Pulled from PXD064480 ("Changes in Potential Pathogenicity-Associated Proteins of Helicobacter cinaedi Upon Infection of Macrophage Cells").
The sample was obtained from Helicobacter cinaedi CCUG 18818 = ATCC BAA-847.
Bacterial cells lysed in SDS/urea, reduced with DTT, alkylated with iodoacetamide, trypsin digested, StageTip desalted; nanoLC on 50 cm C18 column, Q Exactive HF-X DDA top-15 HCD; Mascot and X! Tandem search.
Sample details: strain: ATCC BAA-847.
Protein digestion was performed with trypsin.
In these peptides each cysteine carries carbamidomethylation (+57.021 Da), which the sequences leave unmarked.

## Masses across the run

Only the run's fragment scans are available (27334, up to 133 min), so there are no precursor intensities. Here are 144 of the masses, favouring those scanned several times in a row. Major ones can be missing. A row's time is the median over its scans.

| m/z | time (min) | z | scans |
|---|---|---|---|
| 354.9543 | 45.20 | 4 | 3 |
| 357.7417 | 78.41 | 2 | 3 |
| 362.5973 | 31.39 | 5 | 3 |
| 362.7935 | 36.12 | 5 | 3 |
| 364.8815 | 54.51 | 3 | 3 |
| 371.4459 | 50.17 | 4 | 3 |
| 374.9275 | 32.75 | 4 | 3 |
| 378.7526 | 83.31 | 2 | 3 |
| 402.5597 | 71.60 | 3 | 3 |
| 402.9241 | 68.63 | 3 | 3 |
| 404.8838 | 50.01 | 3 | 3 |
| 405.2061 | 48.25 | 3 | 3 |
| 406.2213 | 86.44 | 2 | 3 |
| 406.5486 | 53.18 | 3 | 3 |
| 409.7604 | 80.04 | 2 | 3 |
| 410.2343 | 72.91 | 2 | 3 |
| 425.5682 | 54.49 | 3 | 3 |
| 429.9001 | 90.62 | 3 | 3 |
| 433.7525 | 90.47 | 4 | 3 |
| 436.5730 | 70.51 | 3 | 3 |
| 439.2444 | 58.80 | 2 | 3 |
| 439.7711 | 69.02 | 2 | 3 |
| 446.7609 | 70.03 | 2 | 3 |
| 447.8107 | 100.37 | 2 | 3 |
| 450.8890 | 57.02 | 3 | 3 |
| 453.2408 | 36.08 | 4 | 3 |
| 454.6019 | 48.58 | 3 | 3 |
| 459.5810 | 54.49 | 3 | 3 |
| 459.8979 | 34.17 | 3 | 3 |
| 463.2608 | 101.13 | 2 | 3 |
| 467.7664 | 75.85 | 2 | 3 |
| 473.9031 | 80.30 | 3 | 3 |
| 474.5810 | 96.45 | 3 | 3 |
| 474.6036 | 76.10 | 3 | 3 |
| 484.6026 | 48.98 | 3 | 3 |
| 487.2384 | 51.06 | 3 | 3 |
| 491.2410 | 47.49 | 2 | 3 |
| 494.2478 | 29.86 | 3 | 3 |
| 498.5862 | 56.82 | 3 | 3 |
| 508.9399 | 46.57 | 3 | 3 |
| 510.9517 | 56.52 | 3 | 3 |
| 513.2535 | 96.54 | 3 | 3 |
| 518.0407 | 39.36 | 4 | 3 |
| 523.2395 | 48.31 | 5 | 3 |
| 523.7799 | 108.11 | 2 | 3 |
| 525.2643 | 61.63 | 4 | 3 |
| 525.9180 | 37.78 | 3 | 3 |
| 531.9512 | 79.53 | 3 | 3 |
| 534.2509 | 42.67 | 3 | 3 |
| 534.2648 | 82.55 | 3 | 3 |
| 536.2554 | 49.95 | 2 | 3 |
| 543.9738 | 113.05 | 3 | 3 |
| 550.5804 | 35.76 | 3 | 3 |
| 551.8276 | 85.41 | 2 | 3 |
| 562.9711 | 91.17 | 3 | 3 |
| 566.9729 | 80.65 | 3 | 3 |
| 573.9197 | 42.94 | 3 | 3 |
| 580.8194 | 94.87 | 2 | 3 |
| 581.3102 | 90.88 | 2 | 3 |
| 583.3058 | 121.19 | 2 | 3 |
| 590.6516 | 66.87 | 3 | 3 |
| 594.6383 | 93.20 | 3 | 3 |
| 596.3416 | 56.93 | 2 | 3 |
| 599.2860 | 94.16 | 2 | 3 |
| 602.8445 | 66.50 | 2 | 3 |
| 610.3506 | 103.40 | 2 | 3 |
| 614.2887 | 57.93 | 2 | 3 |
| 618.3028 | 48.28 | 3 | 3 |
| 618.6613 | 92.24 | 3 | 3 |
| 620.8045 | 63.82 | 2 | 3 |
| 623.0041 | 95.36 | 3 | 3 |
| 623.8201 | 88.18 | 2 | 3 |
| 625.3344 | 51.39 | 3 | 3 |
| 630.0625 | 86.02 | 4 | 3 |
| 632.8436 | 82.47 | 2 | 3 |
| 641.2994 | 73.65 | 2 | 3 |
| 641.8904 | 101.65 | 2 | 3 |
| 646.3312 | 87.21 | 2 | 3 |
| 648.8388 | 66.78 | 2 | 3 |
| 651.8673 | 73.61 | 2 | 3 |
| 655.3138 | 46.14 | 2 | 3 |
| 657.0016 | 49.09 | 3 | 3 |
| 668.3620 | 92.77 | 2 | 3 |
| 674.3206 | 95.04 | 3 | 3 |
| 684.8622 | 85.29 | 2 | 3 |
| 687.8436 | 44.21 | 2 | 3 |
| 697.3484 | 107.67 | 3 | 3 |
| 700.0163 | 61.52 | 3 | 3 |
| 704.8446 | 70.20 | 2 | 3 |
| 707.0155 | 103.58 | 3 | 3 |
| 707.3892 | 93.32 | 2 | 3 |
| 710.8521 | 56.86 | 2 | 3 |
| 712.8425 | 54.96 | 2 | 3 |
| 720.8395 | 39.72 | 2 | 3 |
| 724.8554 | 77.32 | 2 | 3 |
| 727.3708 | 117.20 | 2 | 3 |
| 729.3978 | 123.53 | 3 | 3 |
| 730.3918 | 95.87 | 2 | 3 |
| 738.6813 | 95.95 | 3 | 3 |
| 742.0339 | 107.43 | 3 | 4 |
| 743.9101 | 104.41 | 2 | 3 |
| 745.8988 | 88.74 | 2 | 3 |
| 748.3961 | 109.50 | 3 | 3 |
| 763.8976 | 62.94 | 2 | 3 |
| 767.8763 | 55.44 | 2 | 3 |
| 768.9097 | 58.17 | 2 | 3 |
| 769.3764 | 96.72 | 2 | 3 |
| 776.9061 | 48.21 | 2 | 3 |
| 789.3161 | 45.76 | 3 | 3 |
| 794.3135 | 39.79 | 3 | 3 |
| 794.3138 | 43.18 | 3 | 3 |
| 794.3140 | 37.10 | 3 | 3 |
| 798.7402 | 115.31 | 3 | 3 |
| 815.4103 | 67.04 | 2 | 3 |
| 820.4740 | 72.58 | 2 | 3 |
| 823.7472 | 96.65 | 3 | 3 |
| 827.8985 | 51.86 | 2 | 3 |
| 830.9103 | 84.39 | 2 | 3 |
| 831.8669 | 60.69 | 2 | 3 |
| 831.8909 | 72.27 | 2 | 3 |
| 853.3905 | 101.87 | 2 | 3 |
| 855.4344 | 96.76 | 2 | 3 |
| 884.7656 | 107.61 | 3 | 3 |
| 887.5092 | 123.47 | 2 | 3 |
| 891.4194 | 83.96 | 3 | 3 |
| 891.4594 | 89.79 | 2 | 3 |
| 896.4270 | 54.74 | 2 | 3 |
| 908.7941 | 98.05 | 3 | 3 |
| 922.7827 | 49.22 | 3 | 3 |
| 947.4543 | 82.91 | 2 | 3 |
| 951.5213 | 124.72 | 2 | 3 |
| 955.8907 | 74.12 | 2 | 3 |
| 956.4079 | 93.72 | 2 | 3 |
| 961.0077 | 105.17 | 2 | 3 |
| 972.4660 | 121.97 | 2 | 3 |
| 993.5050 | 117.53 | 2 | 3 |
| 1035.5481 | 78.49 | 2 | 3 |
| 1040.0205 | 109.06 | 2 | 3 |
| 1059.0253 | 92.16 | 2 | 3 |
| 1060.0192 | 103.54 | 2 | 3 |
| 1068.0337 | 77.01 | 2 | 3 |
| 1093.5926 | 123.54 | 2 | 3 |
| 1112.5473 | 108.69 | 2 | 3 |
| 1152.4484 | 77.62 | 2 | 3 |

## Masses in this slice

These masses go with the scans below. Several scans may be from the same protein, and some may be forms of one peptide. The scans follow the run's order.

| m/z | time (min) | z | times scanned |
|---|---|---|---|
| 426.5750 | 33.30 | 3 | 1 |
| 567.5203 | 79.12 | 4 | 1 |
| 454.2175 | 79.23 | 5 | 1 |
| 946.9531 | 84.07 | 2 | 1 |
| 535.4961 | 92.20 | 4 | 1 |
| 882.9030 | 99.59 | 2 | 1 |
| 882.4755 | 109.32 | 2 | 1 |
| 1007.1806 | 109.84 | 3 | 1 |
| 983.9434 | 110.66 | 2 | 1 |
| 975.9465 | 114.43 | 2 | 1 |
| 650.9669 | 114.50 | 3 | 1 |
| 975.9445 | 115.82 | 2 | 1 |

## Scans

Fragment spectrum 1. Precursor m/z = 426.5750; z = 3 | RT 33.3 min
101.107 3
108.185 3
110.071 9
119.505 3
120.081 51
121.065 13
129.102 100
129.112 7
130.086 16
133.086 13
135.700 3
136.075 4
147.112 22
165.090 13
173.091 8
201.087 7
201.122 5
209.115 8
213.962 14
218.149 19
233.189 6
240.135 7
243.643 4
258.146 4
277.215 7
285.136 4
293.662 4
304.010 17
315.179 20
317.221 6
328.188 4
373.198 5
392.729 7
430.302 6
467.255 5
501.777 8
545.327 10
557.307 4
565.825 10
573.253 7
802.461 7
Best candidate: FKAEEKDIVAK
Confidence in the match: high
Lower-ranked matches: none
Annotated peaks:
101.107: Imm-K
120.081: Imm-F
129.102: y1-H2O
130.086: y1-NH3
147.112: y1
201.122: y2-NH3
218.149: y2
317.221: y3
328.188: internal DIV
392.729: y7-H2O^2
430.302: y4
501.777: y9^2
545.327: y5
557.307: b10-H2O^2
565.825: y10^2
802.461: y7

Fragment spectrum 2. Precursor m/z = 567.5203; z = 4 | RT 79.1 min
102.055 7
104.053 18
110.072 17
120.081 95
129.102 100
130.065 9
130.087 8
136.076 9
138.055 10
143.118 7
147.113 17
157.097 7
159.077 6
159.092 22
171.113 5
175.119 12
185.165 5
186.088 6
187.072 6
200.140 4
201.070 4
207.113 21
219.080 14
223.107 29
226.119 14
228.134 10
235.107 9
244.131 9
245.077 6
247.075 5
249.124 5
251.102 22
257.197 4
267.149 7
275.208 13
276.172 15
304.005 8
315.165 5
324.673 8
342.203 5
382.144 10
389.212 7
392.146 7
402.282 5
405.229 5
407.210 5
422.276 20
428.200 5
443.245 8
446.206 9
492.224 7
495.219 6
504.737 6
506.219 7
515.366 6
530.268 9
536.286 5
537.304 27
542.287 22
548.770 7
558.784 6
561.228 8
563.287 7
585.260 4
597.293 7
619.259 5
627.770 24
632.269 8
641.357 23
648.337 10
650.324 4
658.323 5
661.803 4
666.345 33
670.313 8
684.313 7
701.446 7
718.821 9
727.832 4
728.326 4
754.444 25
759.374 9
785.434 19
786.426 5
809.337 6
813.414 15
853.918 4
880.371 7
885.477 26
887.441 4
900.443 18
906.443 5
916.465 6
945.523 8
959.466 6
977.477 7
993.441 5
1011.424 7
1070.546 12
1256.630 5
Best candidate: MDKADAAGNHWGISFEDFKK
Confidence in the match: high
Lower-ranked matches: none
Annotated peaks:
102.055: Imm-E
104.053: Imm-M
110.072: Imm-H
120.081: Imm-F
129.102: y1-H2O
130.087: y1-NH3
147.113: y1
159.092: Imm-W
219.080: a2
247.075: b2
257.197: y2-H2O
275.208: y2
315.165: internal DKA
324.673: y5-H2O^2
392.146: internal FED
407.210: y6^2
422.276: y3
428.200: b4-H2O
446.206: b4
506.219: b10^2
537.304: y4
561.228: b5
619.259: b12-NH3^2
627.770: b12^2
632.269: b6
648.337: y5-H2O
666.345: y5
684.313: b13^2
718.821: b14-H2O^2
727.832: b14^2
813.414: y6
853.918: y15^2
900.443: y7
1011.424: b10
1070.546: y9
1256.630: y10

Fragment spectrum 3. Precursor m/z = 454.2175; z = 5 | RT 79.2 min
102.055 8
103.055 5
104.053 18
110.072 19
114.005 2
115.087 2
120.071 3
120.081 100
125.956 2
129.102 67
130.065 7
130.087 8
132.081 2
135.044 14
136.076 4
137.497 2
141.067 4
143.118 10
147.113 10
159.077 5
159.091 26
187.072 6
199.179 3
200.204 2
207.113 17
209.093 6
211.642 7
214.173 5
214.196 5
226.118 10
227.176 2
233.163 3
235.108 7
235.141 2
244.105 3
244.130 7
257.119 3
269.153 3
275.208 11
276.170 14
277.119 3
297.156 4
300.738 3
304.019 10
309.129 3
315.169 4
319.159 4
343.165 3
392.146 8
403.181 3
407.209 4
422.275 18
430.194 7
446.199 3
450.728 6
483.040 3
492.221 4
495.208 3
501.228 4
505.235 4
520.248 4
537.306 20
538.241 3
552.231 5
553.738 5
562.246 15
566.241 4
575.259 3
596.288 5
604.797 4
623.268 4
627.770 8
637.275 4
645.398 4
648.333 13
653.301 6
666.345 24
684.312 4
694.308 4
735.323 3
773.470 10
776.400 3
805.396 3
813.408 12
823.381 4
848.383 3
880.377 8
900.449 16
Same neutral mass as scan 2, at another charge and at about the same time. The peaks in common include scan 2's y1, y2, y3, y4, y5, y6, y6^2 and y7.
Best candidate: MDKADAAGNHWGISFEDFKK
Confidence in the match: fairly high
Lower-ranked matches: none
Annotated peaks:
102.055: Imm-E
104.053: Imm-M
110.072: Imm-H
120.081: Imm-F
129.102: y1-H2O
130.087: y1-NH3
147.113: y1
159.077: internal AD-CO
159.091: Imm-W
187.072: internal AD
207.113: internal SF-CO
211.642: y3^2
235.108: internal SF
244.130: internal DK
269.153: y4^2
275.208: y2
276.170: internal FK
277.119: internal FE
309.129: internal GNH
315.169: internal DKA
392.146: internal FED
407.209: y6^2
422.275: y3
430.194: internal DKAD
446.199: b4
450.728: y7^2
495.208: internal GNHW
537.306: y4
627.770: b12^2
648.333: y5-H2O
666.345: y5
684.312: b13^2
813.408: y6
900.449: y7

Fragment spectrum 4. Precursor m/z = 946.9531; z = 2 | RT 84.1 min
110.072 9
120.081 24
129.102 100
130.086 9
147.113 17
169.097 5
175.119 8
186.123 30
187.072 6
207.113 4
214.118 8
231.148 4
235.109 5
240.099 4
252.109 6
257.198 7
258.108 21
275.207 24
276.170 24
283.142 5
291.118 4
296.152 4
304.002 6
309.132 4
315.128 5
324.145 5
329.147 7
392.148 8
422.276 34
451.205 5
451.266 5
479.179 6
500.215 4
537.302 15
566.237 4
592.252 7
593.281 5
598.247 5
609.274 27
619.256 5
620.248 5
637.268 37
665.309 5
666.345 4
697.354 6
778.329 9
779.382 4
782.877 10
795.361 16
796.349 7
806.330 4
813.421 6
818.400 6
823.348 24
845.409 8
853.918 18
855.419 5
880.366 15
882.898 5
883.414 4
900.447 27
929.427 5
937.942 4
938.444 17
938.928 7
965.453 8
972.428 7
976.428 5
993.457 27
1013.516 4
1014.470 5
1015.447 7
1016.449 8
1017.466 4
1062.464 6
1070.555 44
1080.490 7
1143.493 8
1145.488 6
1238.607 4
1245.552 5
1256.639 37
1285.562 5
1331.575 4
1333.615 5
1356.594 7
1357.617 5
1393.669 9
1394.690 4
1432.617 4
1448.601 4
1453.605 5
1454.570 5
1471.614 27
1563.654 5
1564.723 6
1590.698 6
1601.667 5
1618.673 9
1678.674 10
Relative to scan 3, the neutral mass is about 374.16 Da lighter. Shared peaks include that scan's y1, y2, y3, y4, y5, y6 and y7.
Best candidate: ADAAGNHWGISFEDFKK
Confidence in the match: high
Lower-ranked matches: none
Annotated peaks:
110.072: Imm-H
120.081: Imm-F
129.102: y1-H2O
130.086: y1-NH3
147.113: y1
187.072: b2
207.113: internal SF-CO
235.109: internal SF
240.099: b3-H2O
252.109: internal NH
257.198: y2-H2O
258.108: b3
275.207: y2
276.170: internal FK
296.152: internal HW-CO
309.132: internal GNH
315.128: internal DAAG
324.145: internal HW
329.147: b4
392.148: internal FED
422.276: y3
479.179: internal SFED
500.215: b6
537.302: y4
609.274: a7
619.256: b7-H2O
620.248: b7-NH3
637.268: b7
666.345: y5
697.354: y11^2
782.877: y13^2
806.330: b8-NH3
813.421: y6
818.400: y14^2
823.348: b8
845.409: y15-NH3^2
853.918: y15^2
880.366: b9
883.414: y7-NH3
900.447: y7
937.942: precursor-H2O^2
938.444: precursor-NH3^2
965.453: a10
976.428: b10-NH3
993.457: b10
1013.516: y8
1062.464: b11-H2O
1070.555: y9
1080.490: b11
1238.607: y10-H2O
1256.639: y10
1356.594: b13
1393.669: y11
1453.605: b14-H2O
1471.614: b14
1590.698: a15
1601.667: b15-NH3
1618.673: b15

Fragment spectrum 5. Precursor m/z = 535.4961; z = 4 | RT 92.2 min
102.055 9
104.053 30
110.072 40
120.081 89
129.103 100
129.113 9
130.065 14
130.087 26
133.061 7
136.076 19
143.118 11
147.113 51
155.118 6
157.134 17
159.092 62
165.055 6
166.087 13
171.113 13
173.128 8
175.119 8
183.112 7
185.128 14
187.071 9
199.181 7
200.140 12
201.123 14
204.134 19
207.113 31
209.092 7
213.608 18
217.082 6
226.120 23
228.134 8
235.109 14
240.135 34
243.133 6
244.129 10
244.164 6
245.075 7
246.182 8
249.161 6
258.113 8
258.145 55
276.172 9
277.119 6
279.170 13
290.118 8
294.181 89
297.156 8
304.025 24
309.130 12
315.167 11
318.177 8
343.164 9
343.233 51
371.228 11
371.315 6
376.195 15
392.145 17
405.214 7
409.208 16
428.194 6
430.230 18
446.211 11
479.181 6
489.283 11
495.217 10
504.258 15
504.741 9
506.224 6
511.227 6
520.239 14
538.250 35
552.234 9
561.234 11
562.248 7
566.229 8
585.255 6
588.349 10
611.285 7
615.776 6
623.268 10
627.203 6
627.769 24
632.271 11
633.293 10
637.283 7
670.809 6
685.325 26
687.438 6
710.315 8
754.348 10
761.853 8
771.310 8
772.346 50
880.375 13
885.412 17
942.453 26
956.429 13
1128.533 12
Against scan 3, this peptide measures about 128.10 Da lighter. Shared peaks include that scan's b4, b12^2 and y1. Moved by the same mass, divided by the ion's charge: that scan's y3 to 294.181 (y2 here), y4 to 409.208 (y3 here), y5 to 538.250 (y4 here), y6 to 685.325 (y5 here), y6^2 to 343.164 (y5^2 here).
Best candidate: MDKADAAGNHWGISFEDFK
Confidence in the match: high
Lower-ranked matches: none
Annotated peaks:
102.055: Imm-E
104.053: Imm-M
110.072: Imm-H
120.081: Imm-F
129.103: y1-H2O
130.087: y1-NH3
143.118: internal GI-CO
147.113: y1
159.092: Imm-W
171.113: internal GI
173.128: internal IS-CO
183.112: internal IS-H2O
187.071: internal AD
200.140: internal KA
201.123: internal IS
207.113: internal SF-CO
217.082: internal ED-CO
235.109: internal SF
240.135: internal GIS-H2O
244.129: internal DK
245.075: internal ED
258.145: internal GIS
276.172: y2-H2O
277.119: internal FE
294.181: y2
309.130: internal GNH
315.167: internal DKA
343.164: y5^2
392.145: internal FED
405.214: internal GISF
409.208: y3
428.194: b4-H2O
446.211: b4
506.224: b10^2
520.239: y4-H2O
538.250: y4
561.234: b5
627.769: b12^2
632.271: b6
633.293: y10^2
685.325: y5
710.315: y12-NH3^2
754.348: y13^2
772.346: y6
942.453: y8
1128.533: y9

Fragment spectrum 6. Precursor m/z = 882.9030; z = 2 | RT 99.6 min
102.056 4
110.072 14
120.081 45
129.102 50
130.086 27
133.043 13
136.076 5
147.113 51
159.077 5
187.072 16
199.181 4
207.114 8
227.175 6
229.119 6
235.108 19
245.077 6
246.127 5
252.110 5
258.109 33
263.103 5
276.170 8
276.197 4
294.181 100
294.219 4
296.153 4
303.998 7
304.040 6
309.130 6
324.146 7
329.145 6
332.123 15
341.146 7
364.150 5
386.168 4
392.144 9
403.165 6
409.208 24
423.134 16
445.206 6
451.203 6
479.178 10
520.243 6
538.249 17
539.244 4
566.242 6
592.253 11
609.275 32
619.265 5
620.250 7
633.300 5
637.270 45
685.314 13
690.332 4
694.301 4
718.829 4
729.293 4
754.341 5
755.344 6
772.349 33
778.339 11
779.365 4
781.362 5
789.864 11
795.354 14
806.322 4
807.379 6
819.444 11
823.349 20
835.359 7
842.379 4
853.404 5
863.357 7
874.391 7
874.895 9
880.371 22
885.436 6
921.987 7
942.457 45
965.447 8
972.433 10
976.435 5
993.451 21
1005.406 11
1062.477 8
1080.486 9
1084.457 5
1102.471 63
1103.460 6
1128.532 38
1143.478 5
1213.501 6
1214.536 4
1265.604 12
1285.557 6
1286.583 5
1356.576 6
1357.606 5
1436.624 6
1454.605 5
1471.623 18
Relative to scan 4, the neutral mass is about 128.10 Da lighter. Shared peaks include that scan's b7, b8, b9, b10, b11, b13, b14 and y1. Shifted by that mass: that scan's y3 to 294.181 (y2 here), y4 to 409.208 (y3 here), y5 to 538.249 (y4 here), y6 to 685.314 (y5 here), y7 to 772.349 (y6 here).
Best candidate: ADAAGNHWGISFEDFK
Confidence in the match: high
Lower-ranked matches: none
Annotated peaks:
102.056: Imm-E
110.072: Imm-H
120.081: Imm-F
129.102: y1-H2O
130.086: y1-NH3
147.113: y1
159.077: a2
187.072: b2
207.114: internal SF-CO
235.108: internal SF
245.077: internal ED
252.110: internal NH
258.109: b3
263.103: internal DF
276.170: y2-H2O
294.181: y2
296.153: internal HW-CO
309.130: internal GNH
324.146: internal HW
329.145: b4
364.150: internal SFE
386.168: b5
392.144: internal FED
403.165: b8-H2O^2
409.208: y3
479.178: internal SFED
520.243: y4-H2O
538.249: y4
609.275: a7
619.265: b7-H2O
620.250: b7-NH3
633.300: y10^2
637.270: b7
685.314: y5
690.332: y11^2
718.829: y12^2
754.341: y13^2
772.349: y6
781.362: y14-NH3^2
789.864: y14^2
795.354: a8
806.322: b8-NH3
823.349: b8
863.357: b9-NH3
874.391: precursor-NH3^2
874.895: precursor-NH3^2+i
880.371: b9
885.436: y7
942.457: y8
976.435: b10-NH3
993.451: b10
1062.477: b11-H2O
1080.486: b11
1128.532: y9
1265.604: y10
1356.576: b13
1454.605: b14-NH3
1471.623: b14

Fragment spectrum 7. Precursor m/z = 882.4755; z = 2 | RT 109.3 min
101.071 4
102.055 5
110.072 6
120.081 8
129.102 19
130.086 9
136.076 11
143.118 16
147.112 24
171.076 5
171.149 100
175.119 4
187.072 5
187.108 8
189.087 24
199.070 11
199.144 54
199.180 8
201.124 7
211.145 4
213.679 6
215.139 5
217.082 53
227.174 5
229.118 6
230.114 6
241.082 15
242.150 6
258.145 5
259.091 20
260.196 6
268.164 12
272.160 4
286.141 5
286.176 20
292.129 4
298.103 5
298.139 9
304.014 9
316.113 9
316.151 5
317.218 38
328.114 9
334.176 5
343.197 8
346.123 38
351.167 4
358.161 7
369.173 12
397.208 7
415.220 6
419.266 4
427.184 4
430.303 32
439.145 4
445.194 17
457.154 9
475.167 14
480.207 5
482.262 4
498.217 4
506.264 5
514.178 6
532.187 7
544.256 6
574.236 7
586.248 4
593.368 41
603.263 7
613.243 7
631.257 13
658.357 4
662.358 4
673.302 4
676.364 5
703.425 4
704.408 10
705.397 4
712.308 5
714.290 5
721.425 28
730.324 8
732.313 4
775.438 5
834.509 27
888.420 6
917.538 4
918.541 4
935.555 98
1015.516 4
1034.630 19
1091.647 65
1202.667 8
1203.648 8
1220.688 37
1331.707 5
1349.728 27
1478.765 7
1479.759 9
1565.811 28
Best candidate: VVSEEEGVTLQYLGIK
Confidence in the match: high
Lower-ranked matches: none
Annotated peaks:
101.071: Imm-Q
102.055: Imm-E
129.102: y1-H2O
130.086: y1-NH3
136.076: Imm-Y
147.112: y1
171.149: a2
187.072: internal EG
187.108: internal VS
189.087: internal SE-CO
199.070: internal SE-H2O
199.144: b2
201.124: internal VT
215.139: internal TL
217.082: internal SE
241.082: internal EE-H2O
242.150: internal LQ
258.145: internal GVT
259.091: internal EE
260.196: y2
268.164: b3-H2O
286.141: internal EGV
286.176: b3
292.129: internal QY
298.103: internal EEG-H2O
298.139: internal VSE-H2O
316.113: internal EEG
316.151: internal VSE
317.218: y3
328.114: internal SEE-H2O
334.176: internal YLG
343.197: internal TLQ
346.123: internal SEE
397.208: b4-H2O
415.220: b4
430.303: y4
445.194: internal VSEE
475.167: internal SEEE
506.264: internal TLQY
544.256: b5
593.368: y5
673.302: b6
712.308: b7-H2O
721.425: y6
730.324: b7
834.509: y7
917.538: y8-H2O
918.541: y8-NH3
935.555: y8
1034.630: y9
1091.647: y10
1202.667: y11-H2O
1203.648: y11-NH3
1220.688: y11
1331.707: y12-H2O
1349.728: y12
1478.765: y13
1479.759: y13+i
1565.811: y14

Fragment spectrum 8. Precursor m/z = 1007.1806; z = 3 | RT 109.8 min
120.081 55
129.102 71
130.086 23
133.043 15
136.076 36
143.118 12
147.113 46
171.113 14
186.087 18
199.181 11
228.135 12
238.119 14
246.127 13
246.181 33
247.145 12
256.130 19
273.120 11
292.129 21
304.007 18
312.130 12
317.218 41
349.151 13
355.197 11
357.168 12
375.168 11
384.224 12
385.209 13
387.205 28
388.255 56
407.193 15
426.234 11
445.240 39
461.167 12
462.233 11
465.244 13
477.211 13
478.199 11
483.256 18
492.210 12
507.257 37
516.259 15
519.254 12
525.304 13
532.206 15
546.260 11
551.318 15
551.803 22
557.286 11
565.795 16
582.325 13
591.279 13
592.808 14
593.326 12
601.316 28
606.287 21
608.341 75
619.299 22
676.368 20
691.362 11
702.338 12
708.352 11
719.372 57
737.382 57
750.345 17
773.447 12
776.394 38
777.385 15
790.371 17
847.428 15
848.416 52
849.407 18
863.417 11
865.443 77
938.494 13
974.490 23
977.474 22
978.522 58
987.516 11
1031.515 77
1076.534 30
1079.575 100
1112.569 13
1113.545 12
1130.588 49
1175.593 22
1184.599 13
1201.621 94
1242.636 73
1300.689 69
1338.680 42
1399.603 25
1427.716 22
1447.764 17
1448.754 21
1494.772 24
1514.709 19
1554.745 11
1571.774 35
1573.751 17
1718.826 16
Best candidate: KAYNELGPTGVAVFGSGQYTIQEGYAAVK as its M+1 isotope
Confidence in the match: high
Lower-ranked matches: none
Annotated peaks:
120.081: Imm-F
129.102: y1-H2O
130.086: y1-NH3
136.076: Imm-Y
143.118: internal LG-CO
147.113: y1
171.113: internal LG
186.087: internal GQ
228.135: internal GVA
238.119: internal GPT-H2O
246.181: y2
247.145: internal VF
256.130: internal GPT
273.120: internal SGQ
292.129: internal QY
317.218: y3
349.151: internal AYN
355.197: internal PTGV
388.255: y4
426.234: internal PTGVA
507.257: b10-H2O^2
516.259: b10^2
525.304: internal PTGVAV
551.318: y5
557.286: b11-NH3^2
565.795: b11^2
601.316: b12^2
606.287: b5
608.341: y6
719.372: b6
737.382: y7
776.394: b7
777.385: y15-H2O^2
847.428: y8-H2O
848.416: y8-NH3
865.443: y8
974.490: b9
978.522: y9
1031.515: b10
1079.575: y10
1112.569: b11-H2O
1130.588: b11
1184.599: b12-NH3
1201.621: b12
1242.636: y11
1300.689: b13
1427.716: y13
1447.764: b14
1554.745: y15-NH3
1571.774: y15
1718.826: y16

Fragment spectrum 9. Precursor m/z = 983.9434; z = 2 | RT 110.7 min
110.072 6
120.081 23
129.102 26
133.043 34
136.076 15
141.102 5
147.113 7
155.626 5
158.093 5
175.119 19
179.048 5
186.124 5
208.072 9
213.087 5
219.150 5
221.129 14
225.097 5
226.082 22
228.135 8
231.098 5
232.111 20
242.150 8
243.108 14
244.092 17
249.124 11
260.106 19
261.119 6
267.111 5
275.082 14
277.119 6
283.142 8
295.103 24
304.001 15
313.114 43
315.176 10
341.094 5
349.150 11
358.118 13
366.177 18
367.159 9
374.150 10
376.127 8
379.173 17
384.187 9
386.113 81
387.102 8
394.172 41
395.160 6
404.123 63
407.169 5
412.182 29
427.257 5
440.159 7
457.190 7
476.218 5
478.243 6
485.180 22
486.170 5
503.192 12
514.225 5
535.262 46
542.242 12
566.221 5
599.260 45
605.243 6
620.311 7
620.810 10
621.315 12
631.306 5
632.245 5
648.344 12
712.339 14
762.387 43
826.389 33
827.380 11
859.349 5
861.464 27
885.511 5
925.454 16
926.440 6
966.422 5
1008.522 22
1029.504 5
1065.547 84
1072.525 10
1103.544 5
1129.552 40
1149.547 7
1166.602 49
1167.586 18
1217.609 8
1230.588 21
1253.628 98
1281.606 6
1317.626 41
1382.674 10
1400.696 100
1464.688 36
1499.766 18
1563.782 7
Best candidate: ENCVFSTGFVNIGYGM[Oxidation]R
Confidence in the match: high
Lower-ranked matches: none
Annotated peaks:
120.081: Imm-F
133.043: Imm-C(cam)
136.076: Imm-Y
158.093: y1-NH3
175.119: y1
226.082: b2-H2O
244.092: b2
315.176: y3-CH4SO
374.150: internal NCV
376.127: a3
379.173: y3
386.113: b3-H2O
387.102: b3-NH3
404.123: b3
478.243: y4-CH4SO
485.180: b4-H2O
486.170: b4-NH3
503.192: b4
535.262: y5-CH4SO
542.242: y4
599.260: y5
632.245: b5-H2O
648.344: y6-CH4SO
712.339: y6
762.387: y7-CH4SO
826.389: y7
925.454: y8
1008.522: y9-CH4SO
1065.547: y10-CH4SO
1072.525: y9
1129.552: y10
1166.602: y11-CH4SO
1230.588: y11
1253.628: y12-CH4SO
1317.626: y12
1400.696: y13-CH4SO
1464.688: y13
1499.766: y14-CH4SO

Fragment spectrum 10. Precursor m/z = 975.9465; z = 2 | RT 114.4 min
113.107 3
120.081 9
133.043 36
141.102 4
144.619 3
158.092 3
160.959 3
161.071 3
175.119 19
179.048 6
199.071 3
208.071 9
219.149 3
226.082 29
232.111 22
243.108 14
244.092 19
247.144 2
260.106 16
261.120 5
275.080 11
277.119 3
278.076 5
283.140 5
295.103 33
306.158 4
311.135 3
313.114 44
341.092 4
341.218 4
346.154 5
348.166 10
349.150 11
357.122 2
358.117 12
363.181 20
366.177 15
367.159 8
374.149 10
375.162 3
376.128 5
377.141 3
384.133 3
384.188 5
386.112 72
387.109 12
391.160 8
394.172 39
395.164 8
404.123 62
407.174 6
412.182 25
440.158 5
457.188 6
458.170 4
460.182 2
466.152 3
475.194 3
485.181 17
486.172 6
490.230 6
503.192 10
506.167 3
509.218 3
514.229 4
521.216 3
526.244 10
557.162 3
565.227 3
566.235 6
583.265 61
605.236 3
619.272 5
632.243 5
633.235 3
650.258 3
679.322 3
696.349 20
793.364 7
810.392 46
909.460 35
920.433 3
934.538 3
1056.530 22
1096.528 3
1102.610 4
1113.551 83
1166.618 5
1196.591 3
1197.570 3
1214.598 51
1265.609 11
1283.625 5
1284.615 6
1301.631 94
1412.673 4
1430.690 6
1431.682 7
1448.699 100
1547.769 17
Compared with scan 9, this peptide measures about 15.99 Da lighter. Shared peaks include that scan's b2, b3, b4 and y1. Moved by the same mass: scan 9's y3 to 363.181, y4 to 526.244, y5 to 583.265, y6 to 696.349, y7 to 810.392.
Best candidate: ENCVFSTGFVNIGYGMR
Confidence in the match: high
Lower-ranked matches: none
Annotated peaks:
120.081: Imm-F
133.043: Imm-C(cam)
158.092: y1-NH3
175.119: y1
219.149: internal VF-CO
226.082: b2-H2O
232.111: internal CV-CO
244.092: b2
247.144: internal VF
260.106: internal CV
275.080: internal NC
306.158: y2
346.154: y3-NH3
363.181: y3
374.149: internal NCV
376.128: a3
386.112: b3-H2O
404.123: b3
407.174: internal CVF
475.194: a4
485.181: b4-H2O
503.192: b4
509.218: y4-NH3
521.216: internal NCVF
526.244: y4
566.235: y5-NH3
583.265: y5
632.243: b5-H2O
633.235: b5-NH3
650.258: b5
679.322: y6-NH3
696.349: y6
793.364: y7-NH3
810.392: y7
909.460: y8
1056.530: y9
1096.528: y10-NH3
1113.551: y10
1196.591: y11-H2O
1197.570: y11-NH3
1214.598: y11
1283.625: y12-H2O
1284.615: y12-NH3
1301.631: y12
1430.690: y13-H2O
1431.682: y13-NH3
1448.699: y13
1547.769: y14

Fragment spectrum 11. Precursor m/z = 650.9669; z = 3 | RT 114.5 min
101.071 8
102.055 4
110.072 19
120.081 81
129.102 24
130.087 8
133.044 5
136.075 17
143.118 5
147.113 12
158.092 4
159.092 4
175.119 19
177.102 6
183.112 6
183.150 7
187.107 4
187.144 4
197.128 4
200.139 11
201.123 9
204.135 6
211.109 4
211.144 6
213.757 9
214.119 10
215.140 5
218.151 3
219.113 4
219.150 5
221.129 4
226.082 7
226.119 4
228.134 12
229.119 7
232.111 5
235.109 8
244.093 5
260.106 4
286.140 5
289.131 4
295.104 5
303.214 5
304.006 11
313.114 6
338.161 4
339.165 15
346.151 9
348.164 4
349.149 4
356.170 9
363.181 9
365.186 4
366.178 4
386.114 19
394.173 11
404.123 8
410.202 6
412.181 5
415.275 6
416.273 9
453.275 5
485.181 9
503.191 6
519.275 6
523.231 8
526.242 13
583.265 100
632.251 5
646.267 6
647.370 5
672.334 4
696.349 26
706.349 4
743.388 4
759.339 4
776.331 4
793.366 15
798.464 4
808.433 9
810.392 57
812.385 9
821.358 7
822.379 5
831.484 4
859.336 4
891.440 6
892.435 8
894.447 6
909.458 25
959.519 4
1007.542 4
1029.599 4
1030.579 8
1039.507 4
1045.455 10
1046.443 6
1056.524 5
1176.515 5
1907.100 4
The same neutral mass as scan 10, in a different charge state and at about the same time. The peaks in common include that scan's y1, y3, y4, y5, y6, y7, y8 and y9.
Best candidate: ENCVFSTGFVNIGYGMR
Confidence in the match: high
Lower-ranked matches: none
Annotated peaks:
102.055: a1
120.081: Imm-F
133.044: Imm-C(cam)
136.075: Imm-Y
158.092: y1-NH3
175.119: y1
200.139: internal NI-CO
214.119: internal VN
226.082: b2-H2O
228.134: internal NI
232.111: internal CV-CO
235.109: internal FS
244.093: b2
260.106: internal CV
289.131: y2-NH3
346.151: y3-NH3
363.181: y3
386.114: b3-H2O
404.123: b3
485.181: b4-H2O
503.191: b4
526.242: y4
583.265: y5
632.251: b5-H2O
696.349: y6
793.366: y7-NH3
810.392: y7
892.435: y8-NH3
909.458: y8
1039.507: y9-NH3
1056.524: y9
Likely co-fragmented peptide: FAHPLELIAQALKGESVK (3+, m/z 651.04): y1 147.113, b2 219.113, b3 356.170, y5 519.275, y6 647.370, b7 808.433

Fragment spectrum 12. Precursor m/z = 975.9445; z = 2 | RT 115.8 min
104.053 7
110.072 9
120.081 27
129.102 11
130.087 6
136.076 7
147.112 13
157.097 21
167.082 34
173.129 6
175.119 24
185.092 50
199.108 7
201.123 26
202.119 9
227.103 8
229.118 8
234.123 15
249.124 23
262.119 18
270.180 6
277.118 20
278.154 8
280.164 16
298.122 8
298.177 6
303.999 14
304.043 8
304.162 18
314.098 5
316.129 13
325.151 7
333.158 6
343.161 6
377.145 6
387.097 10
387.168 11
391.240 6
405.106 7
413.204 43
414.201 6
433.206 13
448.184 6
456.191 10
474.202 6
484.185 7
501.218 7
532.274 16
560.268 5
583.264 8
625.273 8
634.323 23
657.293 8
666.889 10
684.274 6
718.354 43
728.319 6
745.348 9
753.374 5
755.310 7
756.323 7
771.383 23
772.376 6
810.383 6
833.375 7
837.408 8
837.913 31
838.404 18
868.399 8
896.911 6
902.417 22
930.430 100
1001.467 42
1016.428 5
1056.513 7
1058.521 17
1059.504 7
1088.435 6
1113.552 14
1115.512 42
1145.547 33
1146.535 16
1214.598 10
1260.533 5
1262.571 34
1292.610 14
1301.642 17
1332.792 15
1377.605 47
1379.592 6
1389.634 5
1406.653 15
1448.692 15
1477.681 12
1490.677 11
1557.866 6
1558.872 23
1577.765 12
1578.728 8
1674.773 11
The same precursor as scan 10. Recurring here: scan 10's y1, y5, y7, y9, y10, y11, y12 and y13.
Best candidate: ENCVFSTGFVNIGYGMR
Confidence in the match: fairly high
Lower-ranked matches: none
Annotated peaks:
104.053: Imm-M
120.081: Imm-F
136.076: Imm-Y
175.119: y1
387.097: b3-NH3
583.264: y5
810.383: y7
902.417: y16-H2O^2
1056.513: y9
1113.552: y10
1214.598: y11
1301.642: y12
1448.692: y13

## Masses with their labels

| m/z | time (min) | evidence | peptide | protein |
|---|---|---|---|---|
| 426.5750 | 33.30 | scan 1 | FKAEEKDIVAK | napA |
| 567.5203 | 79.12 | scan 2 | MDKADAAGNHWGISFEDFKK | napA |
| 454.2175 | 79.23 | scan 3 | MDKADAAGNHWGISFEDFKK | napA |
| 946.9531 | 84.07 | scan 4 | ADAAGNHWGISFEDFKK | napA |
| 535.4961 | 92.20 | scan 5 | MDKADAAGNHWGISFEDFK | napA |
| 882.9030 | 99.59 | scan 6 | ADAAGNHWGISFEDFK | napA |
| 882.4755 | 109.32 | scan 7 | VVSEEEGVTLQYLGIK | napA |
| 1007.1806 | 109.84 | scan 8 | KAYNELGPTGVAVFGSGQYTIQEGYAAVK as its M+1 isotope | napA |
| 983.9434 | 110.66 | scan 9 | ENCVFSTGFVNIGYGM[Oxidation]R | napA |
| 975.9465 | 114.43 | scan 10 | ENCVFSTGFVNIGYGMR | napA |
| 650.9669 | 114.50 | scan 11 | ENCVFSTGFVNIGYGMR | napA |
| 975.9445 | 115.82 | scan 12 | ENCVFSTGFVNIGYGMR | napA |

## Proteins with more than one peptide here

- Scans 1, 2, 3, 4, 5, 6, 7, 8, 9, 10, 11 and 12: 8 peptides of Nitrate reductase (napA, A0AAI8QH72). These scans cover residues 149-177, 304-320, 328-338, 343-358 and 365-384 of its 937 residues.